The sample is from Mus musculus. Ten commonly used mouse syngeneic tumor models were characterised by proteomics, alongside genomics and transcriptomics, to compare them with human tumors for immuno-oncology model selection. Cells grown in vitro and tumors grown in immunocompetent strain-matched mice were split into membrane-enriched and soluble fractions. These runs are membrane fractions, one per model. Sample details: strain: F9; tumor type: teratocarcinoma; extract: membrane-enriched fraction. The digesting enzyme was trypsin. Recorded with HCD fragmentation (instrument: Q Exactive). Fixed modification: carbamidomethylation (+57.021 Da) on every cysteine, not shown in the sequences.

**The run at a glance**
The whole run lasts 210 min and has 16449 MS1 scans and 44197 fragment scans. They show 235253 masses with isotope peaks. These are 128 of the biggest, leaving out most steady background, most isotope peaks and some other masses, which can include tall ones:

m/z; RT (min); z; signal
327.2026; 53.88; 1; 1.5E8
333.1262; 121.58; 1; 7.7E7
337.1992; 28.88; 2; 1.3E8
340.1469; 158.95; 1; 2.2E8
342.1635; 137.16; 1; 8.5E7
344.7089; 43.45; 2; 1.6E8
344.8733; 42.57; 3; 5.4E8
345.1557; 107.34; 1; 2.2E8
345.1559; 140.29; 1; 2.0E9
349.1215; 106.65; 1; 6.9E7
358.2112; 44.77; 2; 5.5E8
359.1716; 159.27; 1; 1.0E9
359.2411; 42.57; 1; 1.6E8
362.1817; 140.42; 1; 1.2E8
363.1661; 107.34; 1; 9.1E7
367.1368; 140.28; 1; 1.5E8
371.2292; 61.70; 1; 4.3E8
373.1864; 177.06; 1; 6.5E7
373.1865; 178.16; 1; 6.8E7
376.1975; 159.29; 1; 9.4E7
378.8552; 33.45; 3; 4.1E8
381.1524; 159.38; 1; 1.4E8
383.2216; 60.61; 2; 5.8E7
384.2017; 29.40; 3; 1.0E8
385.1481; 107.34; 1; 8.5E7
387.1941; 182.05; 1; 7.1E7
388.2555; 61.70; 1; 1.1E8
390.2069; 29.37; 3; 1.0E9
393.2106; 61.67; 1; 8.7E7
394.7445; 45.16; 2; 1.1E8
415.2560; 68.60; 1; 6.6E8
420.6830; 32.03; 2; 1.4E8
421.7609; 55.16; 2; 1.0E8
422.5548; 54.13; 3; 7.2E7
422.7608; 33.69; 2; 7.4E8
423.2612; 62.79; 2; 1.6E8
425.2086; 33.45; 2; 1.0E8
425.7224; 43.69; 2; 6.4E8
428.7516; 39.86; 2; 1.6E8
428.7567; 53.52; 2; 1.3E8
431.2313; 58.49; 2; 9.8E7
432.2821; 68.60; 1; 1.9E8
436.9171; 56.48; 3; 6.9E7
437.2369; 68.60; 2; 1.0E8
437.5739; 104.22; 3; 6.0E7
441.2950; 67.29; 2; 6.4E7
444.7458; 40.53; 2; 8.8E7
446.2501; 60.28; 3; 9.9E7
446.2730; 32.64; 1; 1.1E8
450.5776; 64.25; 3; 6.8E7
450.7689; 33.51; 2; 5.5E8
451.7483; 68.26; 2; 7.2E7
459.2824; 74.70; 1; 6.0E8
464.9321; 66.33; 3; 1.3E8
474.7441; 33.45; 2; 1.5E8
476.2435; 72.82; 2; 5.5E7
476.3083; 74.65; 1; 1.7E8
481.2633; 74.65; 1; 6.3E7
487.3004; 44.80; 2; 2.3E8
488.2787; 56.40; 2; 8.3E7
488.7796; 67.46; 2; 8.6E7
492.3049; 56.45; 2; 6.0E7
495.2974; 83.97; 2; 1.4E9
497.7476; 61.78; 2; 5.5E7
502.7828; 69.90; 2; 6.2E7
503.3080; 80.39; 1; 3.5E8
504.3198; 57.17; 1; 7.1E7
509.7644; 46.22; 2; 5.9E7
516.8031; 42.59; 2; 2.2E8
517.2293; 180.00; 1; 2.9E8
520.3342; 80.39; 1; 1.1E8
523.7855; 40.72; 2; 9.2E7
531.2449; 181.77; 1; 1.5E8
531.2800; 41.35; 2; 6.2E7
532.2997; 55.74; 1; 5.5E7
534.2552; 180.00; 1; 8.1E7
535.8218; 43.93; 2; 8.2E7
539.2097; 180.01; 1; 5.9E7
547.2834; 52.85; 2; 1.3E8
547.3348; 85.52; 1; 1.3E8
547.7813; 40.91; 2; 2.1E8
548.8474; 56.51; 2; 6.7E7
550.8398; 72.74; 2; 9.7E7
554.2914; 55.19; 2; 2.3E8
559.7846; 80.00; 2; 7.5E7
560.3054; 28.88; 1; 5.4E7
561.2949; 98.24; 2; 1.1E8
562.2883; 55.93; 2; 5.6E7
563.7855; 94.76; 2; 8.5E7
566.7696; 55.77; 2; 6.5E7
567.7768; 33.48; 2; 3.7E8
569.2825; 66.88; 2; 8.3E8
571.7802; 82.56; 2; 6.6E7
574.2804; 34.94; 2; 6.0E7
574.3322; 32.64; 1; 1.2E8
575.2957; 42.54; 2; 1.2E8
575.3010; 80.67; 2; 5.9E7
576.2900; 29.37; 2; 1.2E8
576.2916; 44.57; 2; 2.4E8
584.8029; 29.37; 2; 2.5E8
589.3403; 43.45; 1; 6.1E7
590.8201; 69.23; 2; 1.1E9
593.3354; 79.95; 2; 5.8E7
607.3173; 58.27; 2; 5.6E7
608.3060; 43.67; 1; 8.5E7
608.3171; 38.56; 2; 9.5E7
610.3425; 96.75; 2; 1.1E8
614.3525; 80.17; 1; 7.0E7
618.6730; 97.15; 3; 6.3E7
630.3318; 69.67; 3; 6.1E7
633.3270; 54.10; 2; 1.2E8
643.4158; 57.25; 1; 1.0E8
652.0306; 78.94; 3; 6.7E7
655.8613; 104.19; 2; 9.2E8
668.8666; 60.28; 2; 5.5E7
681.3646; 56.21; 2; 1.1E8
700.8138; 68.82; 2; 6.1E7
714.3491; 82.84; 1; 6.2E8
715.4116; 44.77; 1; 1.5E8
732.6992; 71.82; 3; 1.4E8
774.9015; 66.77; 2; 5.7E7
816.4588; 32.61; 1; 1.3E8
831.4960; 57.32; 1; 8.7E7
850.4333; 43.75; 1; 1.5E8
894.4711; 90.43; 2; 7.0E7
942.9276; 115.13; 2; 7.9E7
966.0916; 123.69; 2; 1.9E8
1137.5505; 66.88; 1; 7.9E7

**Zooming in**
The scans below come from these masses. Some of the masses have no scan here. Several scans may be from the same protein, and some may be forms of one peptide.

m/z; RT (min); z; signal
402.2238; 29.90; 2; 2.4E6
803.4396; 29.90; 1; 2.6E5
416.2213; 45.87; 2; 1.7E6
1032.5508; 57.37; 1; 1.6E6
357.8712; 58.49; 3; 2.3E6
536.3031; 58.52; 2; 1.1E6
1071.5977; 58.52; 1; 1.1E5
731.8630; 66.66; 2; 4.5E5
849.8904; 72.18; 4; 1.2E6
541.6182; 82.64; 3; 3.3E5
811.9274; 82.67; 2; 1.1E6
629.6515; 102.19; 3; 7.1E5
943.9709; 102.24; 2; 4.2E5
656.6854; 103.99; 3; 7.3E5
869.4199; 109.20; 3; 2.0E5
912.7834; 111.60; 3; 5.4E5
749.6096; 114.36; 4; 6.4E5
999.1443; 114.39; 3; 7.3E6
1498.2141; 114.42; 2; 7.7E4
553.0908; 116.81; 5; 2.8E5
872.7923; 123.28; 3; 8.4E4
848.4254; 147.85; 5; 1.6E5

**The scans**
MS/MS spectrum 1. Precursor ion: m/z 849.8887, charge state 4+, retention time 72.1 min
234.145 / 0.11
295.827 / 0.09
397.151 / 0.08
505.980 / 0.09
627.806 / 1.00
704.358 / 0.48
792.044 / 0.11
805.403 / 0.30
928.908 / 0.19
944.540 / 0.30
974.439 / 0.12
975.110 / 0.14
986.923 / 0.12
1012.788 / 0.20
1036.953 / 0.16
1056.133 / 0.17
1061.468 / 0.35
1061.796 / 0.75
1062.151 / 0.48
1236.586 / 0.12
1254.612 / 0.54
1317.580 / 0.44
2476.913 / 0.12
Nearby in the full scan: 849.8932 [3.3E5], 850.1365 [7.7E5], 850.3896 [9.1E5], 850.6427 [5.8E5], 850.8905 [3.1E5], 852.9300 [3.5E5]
Candidate: TLFDSAKPTFSETDCNDNVPSHQTPASSQSK (good, 90%)
Peak identities:
234.15	y2
704.36	y7
805.40	y8
1254.61	y12
627.81	y12²⁺
928.91	y17²⁺
1036.95	y19²⁺
1317.58	y24²⁺
1061.47	y29³⁺
1236.59	y12-H2O
1061.80	y29³⁺ 13C

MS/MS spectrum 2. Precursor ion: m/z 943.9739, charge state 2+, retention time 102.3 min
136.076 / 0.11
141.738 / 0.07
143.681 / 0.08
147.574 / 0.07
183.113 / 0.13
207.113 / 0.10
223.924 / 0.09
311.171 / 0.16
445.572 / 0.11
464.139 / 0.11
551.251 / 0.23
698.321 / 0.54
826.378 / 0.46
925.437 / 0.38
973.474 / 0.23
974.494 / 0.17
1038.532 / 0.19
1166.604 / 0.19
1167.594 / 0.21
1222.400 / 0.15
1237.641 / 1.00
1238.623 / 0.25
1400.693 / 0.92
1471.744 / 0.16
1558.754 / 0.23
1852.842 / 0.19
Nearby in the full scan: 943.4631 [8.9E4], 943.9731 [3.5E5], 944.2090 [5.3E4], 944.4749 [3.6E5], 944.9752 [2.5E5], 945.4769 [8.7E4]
Candidate: VTQSAYAQIVQFGMSEK (firm, 99%)
Peak identities:
551.25	y5
698.32	y6
826.38	y7
925.44	y8
1038.53	y9
1166.60	y10
1237.64	y11
1400.69	y12
1471.74	y13
1558.75	y14
183.11	b2-H2O
311.17	b3-H2O
136.08	immonium Y

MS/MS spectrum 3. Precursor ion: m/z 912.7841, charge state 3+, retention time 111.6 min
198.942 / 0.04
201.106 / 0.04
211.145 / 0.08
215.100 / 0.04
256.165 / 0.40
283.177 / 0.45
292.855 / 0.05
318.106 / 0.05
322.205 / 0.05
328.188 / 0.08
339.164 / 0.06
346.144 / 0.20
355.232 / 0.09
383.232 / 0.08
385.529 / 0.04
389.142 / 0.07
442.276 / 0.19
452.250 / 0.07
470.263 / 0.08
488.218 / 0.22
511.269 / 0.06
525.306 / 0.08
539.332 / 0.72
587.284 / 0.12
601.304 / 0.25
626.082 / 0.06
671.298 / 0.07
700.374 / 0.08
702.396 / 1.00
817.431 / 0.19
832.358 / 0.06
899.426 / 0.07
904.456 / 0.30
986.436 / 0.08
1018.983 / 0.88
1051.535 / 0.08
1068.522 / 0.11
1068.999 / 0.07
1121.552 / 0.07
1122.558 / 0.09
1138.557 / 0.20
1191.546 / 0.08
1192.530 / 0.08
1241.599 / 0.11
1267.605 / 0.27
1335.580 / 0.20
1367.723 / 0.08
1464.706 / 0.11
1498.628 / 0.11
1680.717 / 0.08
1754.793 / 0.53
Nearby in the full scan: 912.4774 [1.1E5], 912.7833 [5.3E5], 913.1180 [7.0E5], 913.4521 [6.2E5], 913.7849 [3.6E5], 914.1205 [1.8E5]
Candidate: AAIVDMVPGKPMCVESFSDYPPLGR (firm, 99%)
Peak identities:
442.28	y4
539.33	y5
702.40	y6
817.43	y7
904.46	y8
1051.54	y9
1138.56	y10
1267.61	y11
1754.79	y15
1018.98	y18²⁺
1068.52	y19²⁺
1191.55	y21²⁺
256.17	b3
355.23	b4
470.26	b5
601.30	b6
700.37	b7
452.25	b5-H2O
211.15	internal-PL
283.18	internal-PGK
328.19	internal-IVD
346.14	internal-VDM
511.27	internal-PGKPM

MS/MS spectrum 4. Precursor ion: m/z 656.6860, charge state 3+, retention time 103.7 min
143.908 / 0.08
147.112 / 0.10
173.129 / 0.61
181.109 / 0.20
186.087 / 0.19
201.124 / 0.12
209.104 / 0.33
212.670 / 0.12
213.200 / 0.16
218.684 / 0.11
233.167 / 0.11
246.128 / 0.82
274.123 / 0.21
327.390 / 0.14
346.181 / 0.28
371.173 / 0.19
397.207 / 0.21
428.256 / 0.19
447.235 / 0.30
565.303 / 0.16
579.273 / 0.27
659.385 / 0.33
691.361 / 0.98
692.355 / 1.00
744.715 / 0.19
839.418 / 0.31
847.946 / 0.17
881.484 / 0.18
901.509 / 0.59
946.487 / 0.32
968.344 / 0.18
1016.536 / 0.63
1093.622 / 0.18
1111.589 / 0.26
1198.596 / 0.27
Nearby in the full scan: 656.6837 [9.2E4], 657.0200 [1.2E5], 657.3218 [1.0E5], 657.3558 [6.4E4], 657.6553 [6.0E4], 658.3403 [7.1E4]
Candidate: HAPCILFIDEIDAIGRK (firm, 99%)
Peak identities:
147.11	y1
659.39	y6
901.51	y8
1016.54	y9
565.30	y10²⁺
209.10	b2
579.27	b5
692.36	b6
839.42	b7
1111.59	y10-H2O
181.11	a2
371.17	internal-PCI

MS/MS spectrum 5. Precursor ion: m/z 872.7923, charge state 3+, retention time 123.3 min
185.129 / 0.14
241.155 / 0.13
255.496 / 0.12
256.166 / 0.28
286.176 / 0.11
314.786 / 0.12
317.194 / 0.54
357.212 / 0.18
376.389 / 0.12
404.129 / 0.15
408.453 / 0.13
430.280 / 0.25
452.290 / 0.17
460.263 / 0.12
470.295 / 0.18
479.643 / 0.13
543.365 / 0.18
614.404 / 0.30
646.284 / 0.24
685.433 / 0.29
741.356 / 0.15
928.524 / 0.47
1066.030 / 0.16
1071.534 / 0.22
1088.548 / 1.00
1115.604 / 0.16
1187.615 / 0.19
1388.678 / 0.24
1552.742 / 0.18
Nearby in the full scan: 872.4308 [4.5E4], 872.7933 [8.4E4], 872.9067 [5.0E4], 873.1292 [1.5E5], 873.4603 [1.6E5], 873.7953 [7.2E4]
Candidate: LAALTPGFTGADISNVCNEAALIAAR (good, 90%)
Peak identities:
317.19	y3
430.28	y4
543.37	y5
614.40	y6
685.43	y7
928.52	y9
1088.55	y10
1187.62	y11
1388.68	y13
185.13	b2
256.17	b3
470.30	b5
1071.53	y10-NH3
452.29	b5-H2O
286.18	internal-ALT
357.21	internal-AALT

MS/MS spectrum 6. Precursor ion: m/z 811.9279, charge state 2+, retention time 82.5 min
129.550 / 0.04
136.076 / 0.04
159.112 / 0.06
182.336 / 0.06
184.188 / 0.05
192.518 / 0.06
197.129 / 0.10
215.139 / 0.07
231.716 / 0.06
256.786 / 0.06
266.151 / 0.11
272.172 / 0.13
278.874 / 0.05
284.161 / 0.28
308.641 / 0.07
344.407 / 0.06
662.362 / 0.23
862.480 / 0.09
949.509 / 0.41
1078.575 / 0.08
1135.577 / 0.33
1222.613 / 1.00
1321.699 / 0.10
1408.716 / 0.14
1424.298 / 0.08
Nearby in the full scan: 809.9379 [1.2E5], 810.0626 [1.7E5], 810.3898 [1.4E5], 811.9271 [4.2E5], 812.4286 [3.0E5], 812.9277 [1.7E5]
Candidate: LTSVSGESSLYNLPR (firm, 99%)
Peak identities:
272.17	y2
662.36	y5
862.48	y7
949.51	y8
1135.58	y10
1222.61	y11
1321.70	y12
1408.72	y13
215.14	b2
197.13	b2-H2O
284.16	b3-H2O
136.08	immonium Y

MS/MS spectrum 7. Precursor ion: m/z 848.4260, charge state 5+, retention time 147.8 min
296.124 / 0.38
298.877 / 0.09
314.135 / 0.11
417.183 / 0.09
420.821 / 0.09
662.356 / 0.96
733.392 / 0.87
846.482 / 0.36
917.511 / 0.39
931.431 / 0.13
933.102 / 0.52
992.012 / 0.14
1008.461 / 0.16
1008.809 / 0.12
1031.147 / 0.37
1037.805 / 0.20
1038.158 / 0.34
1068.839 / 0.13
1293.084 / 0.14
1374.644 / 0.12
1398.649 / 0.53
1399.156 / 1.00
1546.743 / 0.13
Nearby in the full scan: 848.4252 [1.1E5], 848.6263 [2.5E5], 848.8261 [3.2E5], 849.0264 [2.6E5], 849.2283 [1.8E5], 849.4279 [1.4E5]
Candidate: LVSAQFPIDHFTHIFIDEAGHCMEPESLVAIAGLMDVK (tentative, 60%)
Peak identities:
662.36	y6
733.39	y7
846.48	y8
917.51	y9
1398.65	b24²⁺
296.12	internal-PES-H2O
314.14	internal-PES
417.18	internal-GLMD
1399.16	b24²⁺ 13C

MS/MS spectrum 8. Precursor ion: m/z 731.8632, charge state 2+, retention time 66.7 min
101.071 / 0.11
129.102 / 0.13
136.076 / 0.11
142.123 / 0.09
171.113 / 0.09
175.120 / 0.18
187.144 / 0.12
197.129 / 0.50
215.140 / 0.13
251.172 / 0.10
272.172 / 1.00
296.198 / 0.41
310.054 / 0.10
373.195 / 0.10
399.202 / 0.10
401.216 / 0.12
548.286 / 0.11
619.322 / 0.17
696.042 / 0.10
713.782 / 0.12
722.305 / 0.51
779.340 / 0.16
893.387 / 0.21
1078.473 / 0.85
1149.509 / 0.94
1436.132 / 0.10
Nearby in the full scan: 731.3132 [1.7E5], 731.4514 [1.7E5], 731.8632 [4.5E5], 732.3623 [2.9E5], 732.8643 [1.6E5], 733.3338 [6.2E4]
Candidate: ITVAGQNCAFEPR (firm, 99%)
Peak identities:
175.12	y1
272.17	y2
401.22	y3
548.29	y4
619.32	y5
779.34	y6
893.39	y7
1078.47	y9
1149.51	y10
215.14	b2
197.13	b2-H2O
296.20	b3-H2O
187.14	a2
171.11	internal-VA
101.07	immonium Q

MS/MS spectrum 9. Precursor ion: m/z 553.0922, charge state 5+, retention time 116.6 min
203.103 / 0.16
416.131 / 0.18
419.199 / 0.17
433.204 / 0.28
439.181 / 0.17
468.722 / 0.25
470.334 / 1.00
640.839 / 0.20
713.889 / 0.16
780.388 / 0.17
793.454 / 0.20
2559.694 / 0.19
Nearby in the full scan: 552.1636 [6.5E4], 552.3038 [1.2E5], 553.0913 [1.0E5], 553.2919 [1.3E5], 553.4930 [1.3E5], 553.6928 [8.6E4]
Candidate: TTVAYHEAGHAVVGWFLEHADPLLK (tentative, 60%)
Peak identities:
470.33	y4
793.45	y7
203.10	b2

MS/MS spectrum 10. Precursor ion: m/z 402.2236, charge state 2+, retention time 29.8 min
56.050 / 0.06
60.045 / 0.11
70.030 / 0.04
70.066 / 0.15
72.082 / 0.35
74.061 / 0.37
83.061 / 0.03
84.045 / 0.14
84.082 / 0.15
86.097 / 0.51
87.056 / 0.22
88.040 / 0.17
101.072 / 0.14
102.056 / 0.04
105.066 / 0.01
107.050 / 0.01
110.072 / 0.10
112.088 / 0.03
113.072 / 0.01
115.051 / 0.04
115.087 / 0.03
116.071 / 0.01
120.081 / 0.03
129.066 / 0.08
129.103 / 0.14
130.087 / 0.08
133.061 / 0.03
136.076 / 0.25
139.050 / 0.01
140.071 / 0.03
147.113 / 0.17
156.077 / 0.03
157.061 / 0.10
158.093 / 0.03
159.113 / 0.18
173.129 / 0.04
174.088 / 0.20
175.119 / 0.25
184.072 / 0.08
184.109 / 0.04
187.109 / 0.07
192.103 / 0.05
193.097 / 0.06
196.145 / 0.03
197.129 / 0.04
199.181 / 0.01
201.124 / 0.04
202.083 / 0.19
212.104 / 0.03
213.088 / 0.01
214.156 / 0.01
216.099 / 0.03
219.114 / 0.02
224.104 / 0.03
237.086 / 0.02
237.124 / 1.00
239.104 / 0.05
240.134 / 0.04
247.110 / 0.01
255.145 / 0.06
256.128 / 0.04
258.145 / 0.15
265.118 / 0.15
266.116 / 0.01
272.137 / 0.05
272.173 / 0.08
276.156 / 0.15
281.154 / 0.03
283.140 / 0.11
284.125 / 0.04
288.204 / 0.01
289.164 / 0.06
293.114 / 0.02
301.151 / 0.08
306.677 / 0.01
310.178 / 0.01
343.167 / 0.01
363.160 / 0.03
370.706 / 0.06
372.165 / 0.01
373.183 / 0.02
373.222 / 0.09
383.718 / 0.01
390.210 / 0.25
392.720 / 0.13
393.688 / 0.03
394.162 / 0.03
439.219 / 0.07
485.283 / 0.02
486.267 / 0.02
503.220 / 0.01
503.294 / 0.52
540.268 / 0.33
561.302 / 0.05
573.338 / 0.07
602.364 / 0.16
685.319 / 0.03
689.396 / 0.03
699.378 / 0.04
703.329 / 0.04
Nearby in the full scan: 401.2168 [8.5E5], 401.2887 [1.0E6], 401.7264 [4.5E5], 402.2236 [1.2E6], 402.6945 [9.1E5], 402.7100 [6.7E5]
Candidate: NSVLTNR (firm, 99%)
Peak identities:
175.12	y1
289.16	y2
390.21	y3
503.29	y4
602.36	y5
689.40	y6
202.08	b2
301.15	b3
158.09	y1-NH3
272.14	y2-NH3
373.18	y3-NH3
485.28	y4-H2O
486.27	y4-NH3
184.07	b2-H2O
283.14	b3-H2O
284.13	b3-NH3
87.06	a1
174.09	a2
60.05	immonium S
72.08	immonium V
74.06	immonium T
86.10	immonium L/I
112.09	immonium R-NH3

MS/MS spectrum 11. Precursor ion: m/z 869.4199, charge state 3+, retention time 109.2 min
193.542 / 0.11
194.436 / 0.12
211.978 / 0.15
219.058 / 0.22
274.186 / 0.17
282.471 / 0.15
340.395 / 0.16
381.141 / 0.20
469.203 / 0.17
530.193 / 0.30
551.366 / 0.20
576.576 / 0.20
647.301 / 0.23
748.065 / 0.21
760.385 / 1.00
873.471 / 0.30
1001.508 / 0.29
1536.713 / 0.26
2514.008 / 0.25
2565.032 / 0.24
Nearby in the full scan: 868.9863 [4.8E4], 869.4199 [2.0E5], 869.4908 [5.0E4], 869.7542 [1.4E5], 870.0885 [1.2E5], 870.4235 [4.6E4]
Candidate: [Gln->pyro-Glu]-QGETMVEKPYSEATAQLIDEEVR (good, 90%)
Peak identities:
274.19	y2
647.30	y5
760.39	y6
873.47	y7
530.19	b5
381.14	b4-H2O

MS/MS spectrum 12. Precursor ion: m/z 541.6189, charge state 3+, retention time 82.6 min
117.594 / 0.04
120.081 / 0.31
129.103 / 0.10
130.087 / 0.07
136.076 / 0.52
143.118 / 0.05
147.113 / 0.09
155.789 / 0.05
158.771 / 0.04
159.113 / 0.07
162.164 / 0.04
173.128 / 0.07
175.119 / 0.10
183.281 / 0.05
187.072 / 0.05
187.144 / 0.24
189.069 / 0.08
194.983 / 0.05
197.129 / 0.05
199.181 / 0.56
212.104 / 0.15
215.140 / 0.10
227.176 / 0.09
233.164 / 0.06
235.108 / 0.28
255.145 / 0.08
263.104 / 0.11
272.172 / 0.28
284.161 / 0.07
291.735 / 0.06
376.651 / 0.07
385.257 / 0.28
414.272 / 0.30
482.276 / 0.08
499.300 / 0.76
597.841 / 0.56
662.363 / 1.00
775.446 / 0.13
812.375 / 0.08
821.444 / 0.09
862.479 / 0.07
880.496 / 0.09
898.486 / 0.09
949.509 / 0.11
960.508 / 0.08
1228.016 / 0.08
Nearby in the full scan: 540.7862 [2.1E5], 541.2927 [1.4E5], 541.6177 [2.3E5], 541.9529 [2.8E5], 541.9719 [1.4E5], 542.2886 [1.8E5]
Same neutral mass as scan 6, in a different charge state and at about the same time. The peaks in common include scan 6's b2, y2, y5, y7 and y8.
Candidate: LTSVSGESSLYNLPR (firm, 99%)
Peak identities:
175.12	y1
272.17	y2
385.26	y3
499.30	y4
662.36	y5
775.45	y6
862.48	y7
949.51	y8
215.14	b2
255.15	y2-NH3
482.28	y4-NH3
197.13	b2-H2O
284.16	b3-H2O
187.14	a2
187.07	internal-GE
136.08	immonium Y

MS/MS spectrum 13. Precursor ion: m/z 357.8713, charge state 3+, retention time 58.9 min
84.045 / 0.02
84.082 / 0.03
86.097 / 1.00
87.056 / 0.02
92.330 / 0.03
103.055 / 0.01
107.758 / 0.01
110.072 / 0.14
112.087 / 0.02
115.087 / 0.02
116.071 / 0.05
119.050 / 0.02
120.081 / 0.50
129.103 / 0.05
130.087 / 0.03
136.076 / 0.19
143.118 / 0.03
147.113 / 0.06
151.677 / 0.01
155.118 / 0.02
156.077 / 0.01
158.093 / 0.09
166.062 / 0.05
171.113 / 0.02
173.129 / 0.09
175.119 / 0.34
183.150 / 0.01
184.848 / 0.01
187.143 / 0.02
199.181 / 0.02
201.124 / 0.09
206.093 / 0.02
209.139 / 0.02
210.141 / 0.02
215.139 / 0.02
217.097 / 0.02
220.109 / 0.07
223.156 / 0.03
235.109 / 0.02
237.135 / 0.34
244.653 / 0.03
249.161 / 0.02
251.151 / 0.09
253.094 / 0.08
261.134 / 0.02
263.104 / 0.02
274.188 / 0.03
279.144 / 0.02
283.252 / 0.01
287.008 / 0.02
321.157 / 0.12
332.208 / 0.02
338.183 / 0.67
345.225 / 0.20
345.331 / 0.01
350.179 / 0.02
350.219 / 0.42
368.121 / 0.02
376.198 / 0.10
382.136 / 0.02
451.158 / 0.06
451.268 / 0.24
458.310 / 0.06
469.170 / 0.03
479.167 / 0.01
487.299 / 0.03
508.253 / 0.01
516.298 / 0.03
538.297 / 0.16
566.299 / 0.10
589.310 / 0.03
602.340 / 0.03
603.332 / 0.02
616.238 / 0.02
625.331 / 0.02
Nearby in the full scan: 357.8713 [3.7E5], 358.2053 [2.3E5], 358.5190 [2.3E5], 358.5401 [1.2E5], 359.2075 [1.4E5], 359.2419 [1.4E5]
Candidate: VHLPSSIYR (firm, 99%)
Peak identities:
175.12	y1
338.18	y2
451.27	y3
538.30	y4
625.33	y5
237.14	b2
350.22	b3
158.09	y1-NH3
321.16	y2-NH3
332.21	b3-H2O
516.30	b5-H2O
603.33	b6-H2O
209.14	a2
173.13	internal-SI-CO
201.12	internal-SI
223.16	internal-HL-CO
251.15	internal-HL
86.10	immonium L/I
110.07	immonium H
112.09	immonium R-NH3
136.08	immonium Y

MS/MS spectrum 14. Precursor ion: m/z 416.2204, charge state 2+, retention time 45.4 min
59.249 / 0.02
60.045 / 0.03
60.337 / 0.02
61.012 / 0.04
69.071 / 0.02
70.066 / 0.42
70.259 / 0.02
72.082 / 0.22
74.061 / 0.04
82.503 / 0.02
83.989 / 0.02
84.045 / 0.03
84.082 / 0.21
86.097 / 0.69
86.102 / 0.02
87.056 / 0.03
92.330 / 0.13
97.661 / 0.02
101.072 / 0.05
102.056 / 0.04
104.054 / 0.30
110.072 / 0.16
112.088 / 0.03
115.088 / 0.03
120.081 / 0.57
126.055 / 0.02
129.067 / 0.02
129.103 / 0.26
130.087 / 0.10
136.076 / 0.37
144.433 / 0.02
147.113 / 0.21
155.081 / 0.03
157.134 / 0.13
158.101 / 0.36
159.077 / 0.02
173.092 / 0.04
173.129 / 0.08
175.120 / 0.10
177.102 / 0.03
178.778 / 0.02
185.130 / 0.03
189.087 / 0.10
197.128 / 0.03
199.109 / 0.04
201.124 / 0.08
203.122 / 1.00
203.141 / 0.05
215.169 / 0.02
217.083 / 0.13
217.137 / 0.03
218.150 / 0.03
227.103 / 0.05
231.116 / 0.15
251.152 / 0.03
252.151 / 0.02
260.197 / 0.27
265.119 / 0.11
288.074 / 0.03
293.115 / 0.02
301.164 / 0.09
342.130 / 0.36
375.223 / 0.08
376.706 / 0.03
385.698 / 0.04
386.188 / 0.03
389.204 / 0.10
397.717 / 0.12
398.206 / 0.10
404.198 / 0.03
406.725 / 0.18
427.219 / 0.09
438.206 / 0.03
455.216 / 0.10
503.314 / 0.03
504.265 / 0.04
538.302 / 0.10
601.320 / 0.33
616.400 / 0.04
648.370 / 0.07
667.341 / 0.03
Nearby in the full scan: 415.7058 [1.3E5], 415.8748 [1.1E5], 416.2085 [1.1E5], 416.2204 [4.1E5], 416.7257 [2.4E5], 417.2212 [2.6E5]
Candidate: MVPEDIK (firm, 98%)
Peak identities:
147.11	y1
260.20	y2
375.22	y3
504.27	y4
601.32	y5
301.16	y5²⁺
231.12	b2
129.10	y1-H2O
130.09	y1-NH3
203.12	a2
197.13	internal-VP
199.11	internal-PE-CO
227.10	internal-PE
342.13	internal-PED
455.22	internal-PEDI
70.07	immonium P
72.08	immonium V
84.05	immonium E-H2O
84.08	immonium K-NH3
86.10	immonium L/I
102.06	immonium E
104.05	immonium M

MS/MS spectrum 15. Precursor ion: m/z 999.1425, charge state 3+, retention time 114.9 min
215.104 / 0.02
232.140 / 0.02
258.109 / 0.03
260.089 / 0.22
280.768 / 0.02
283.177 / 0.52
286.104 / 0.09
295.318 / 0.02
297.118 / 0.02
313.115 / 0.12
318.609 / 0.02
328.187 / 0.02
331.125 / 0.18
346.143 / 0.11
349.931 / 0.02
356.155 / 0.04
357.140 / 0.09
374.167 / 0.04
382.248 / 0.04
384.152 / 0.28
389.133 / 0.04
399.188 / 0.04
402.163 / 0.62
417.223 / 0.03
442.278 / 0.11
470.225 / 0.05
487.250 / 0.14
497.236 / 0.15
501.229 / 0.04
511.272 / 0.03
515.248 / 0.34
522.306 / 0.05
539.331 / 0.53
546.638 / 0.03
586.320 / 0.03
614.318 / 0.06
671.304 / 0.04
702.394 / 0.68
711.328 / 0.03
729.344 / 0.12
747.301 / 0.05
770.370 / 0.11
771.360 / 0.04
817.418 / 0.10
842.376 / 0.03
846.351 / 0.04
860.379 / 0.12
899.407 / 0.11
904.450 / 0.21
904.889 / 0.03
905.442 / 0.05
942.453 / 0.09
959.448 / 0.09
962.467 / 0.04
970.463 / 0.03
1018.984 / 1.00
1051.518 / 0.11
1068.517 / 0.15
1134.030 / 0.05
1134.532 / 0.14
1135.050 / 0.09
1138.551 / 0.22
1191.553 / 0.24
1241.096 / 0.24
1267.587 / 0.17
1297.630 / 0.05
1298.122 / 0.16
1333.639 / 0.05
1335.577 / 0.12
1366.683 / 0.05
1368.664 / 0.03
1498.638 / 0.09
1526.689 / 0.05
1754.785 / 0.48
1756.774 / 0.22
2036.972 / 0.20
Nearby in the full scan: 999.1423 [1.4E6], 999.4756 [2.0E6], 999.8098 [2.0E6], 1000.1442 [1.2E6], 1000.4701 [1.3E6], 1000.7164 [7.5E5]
Relative to scan 3, the neutral mass is about 259.08 Da heavier. Recurring here: that scan's y8, y9, y10, y11, y15, y18²⁺, y19²⁺ and y21²⁺. Moved by the same mass: that scan's b3 to 515.25 (b6 here), b4 to 614.32 (b7 here), b5 to 729.34 (b8 here), b6 to 860.38 (b9 here), b7 to 959.45 (b10 here).
Candidate: SGDAAIVDMVPGKPMCVESFSDYPPLGR (firm, 99%)
Peak identities:
232.14	y2
442.28	y4
539.33	y5
702.39	y6
817.42	y7
904.45	y8
1051.52	y9
1138.55	y10
1267.59	y11
1366.68	y12
1526.69	y13
1754.79	y15
970.46	y17²⁺
2036.97	y18
1018.98	y18²⁺
1068.52	y19²⁺
1134.03	y20²⁺
1191.55	y21²⁺
1241.10	y22²⁺
1297.63	y23²⁺
1368.66	y25²⁺
260.09	b3
331.13	b4
402.16	b5
515.25	b6
614.32	b7
729.34	b8
860.38	b9
959.45	b10
522.31	y5-NH3
313.12	b4-H2O
384.15	b5-H2O
497.24	b6-H2O
711.33	b8-H2O
842.38	b9-H2O
374.17	a5
487.25	a6
586.32	a7
215.10	internal-VD
258.11	internal-DAA
283.18	internal-PGK
328.19	internal-IVD
346.14	internal-VDM
382.25	internal-VPGK
389.13	internal-PMC
511.27	internal-PGKPM
671.30	internal-PGKPMC

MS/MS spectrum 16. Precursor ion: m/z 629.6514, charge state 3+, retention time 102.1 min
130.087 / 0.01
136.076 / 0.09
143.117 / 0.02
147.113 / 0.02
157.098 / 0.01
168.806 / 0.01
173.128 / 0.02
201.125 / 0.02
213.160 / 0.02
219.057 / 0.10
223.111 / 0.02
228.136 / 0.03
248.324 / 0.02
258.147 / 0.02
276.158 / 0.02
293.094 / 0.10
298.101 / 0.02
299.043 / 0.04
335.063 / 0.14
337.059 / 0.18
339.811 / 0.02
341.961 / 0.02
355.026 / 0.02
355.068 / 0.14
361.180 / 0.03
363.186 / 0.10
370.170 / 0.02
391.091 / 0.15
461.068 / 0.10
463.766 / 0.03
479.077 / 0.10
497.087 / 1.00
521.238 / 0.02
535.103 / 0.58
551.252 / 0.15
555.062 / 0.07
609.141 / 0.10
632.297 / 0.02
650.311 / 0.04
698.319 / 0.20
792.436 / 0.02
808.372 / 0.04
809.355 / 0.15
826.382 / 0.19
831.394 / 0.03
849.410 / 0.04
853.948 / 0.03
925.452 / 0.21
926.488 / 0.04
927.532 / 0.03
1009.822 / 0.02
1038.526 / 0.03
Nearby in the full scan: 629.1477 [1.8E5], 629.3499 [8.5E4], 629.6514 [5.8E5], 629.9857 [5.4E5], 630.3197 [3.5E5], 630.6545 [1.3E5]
The same neutral mass as scan 2, at another charge and at about the same time. Recurring here: that scan's y5, y6, y7, y8 and y9.
Candidate: VTQSAYAQIVQFGMSEK (firm, 99%)
Peak identities:
147.11	y1
276.16	y2
363.19	y3
551.25	y5
698.32	y6
826.38	y7
925.45	y8
1038.53	y9
201.13	b2
650.31	b6
849.41	b8
130.09	y1-NH3
258.15	y2-H2O
808.37	y7-H2O
809.36	y7-NH3
632.30	b6-H2O
831.39	b8-H2O
173.13	a2
136.08	immonium Y

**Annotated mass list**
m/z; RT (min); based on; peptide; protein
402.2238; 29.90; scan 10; NSVLTNR; Mov10
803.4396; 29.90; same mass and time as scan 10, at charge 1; NSVLTNR; Mov10
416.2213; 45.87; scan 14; MVPEDIK; Mov10
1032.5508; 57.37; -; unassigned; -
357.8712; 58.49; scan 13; VHLPSSIYR; Mov10
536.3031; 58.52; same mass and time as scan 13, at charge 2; VHLPSSIYR; Mov10
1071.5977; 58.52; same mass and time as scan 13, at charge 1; VHLPSSIYR; Mov10
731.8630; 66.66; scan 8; ITVAGQNCAFEPR; Plxnb2
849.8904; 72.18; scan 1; TLFDSAKPTFSETDCNDNVPSHQTPASSQSK; Gab1
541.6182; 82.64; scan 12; LTSVSGESSLYNLPR; Gab1
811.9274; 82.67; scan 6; LTSVSGESSLYNLPR; Gab1
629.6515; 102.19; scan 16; VTQSAYAQIVQFGMSEK; Afg3l1
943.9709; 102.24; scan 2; VTQSAYAQIVQFGMSEK; Afg3l1
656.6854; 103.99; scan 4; HAPCILFIDEIDAIGRK; Afg3l1
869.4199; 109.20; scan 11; [Gln->pyro-Glu]-QGETMVEKPYSEATAQLIDEEVR; Afg3l1
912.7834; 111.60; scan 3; AAIVDMVPGKPMCVESFSDYPPLGR; Eef1a1
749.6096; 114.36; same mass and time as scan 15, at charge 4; SGDAAIVDMVPGKPMCVESFSDYPPLGR; Eef1a1
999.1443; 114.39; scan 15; SGDAAIVDMVPGKPMCVESFSDYPPLGR; Eef1a1
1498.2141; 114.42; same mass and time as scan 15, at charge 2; SGDAAIVDMVPGKPMCVESFSDYPPLGR; Eef1a1
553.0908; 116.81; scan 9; TTVAYHEAGHAVVGWFLEHADPLLK (uncertain); Afg3l1, if the peptide is right
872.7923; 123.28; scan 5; LAALTPGFTGADISNVCNEAALIAAR; Afg3l1
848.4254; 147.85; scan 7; LVSAQFPIDHFTHIFIDEAGHCMEPESLVAIAGLMDVK (uncertain); Mov10, if the peptide is right

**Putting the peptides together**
- Scans 1, 6 and 12: 2 peptides of GRB2-associated-binding protein 1 (Gab1, Q9QYY0). These scans cover residues 199-229 and 249-263 of its 695 residues.
- Scans 2, 4, 5, 11 and 16: 4 peptides of Mitochondrial inner membrane m-AAA protease component AFG3L1 (Afg3l1, Q920A7). These scans cover residues 391-407, 501-526, 645-661 and 672-694 of its 789 residues. Scan 9 may belong here too.
- Scans 3 and 15: 2 peptides of Elongation factor 1-alpha 1 (Eef1a1, P10126). These scans cover residues 396-423 of its 462 residues.
- Scans 10, 13 and 14: 3 peptides of Putative helicase MOV-10 (Mov10, P23249). These scans cover residues 265-271, 570-578 and 588-594 of its 1004 residues. Scan 7 may belong here too.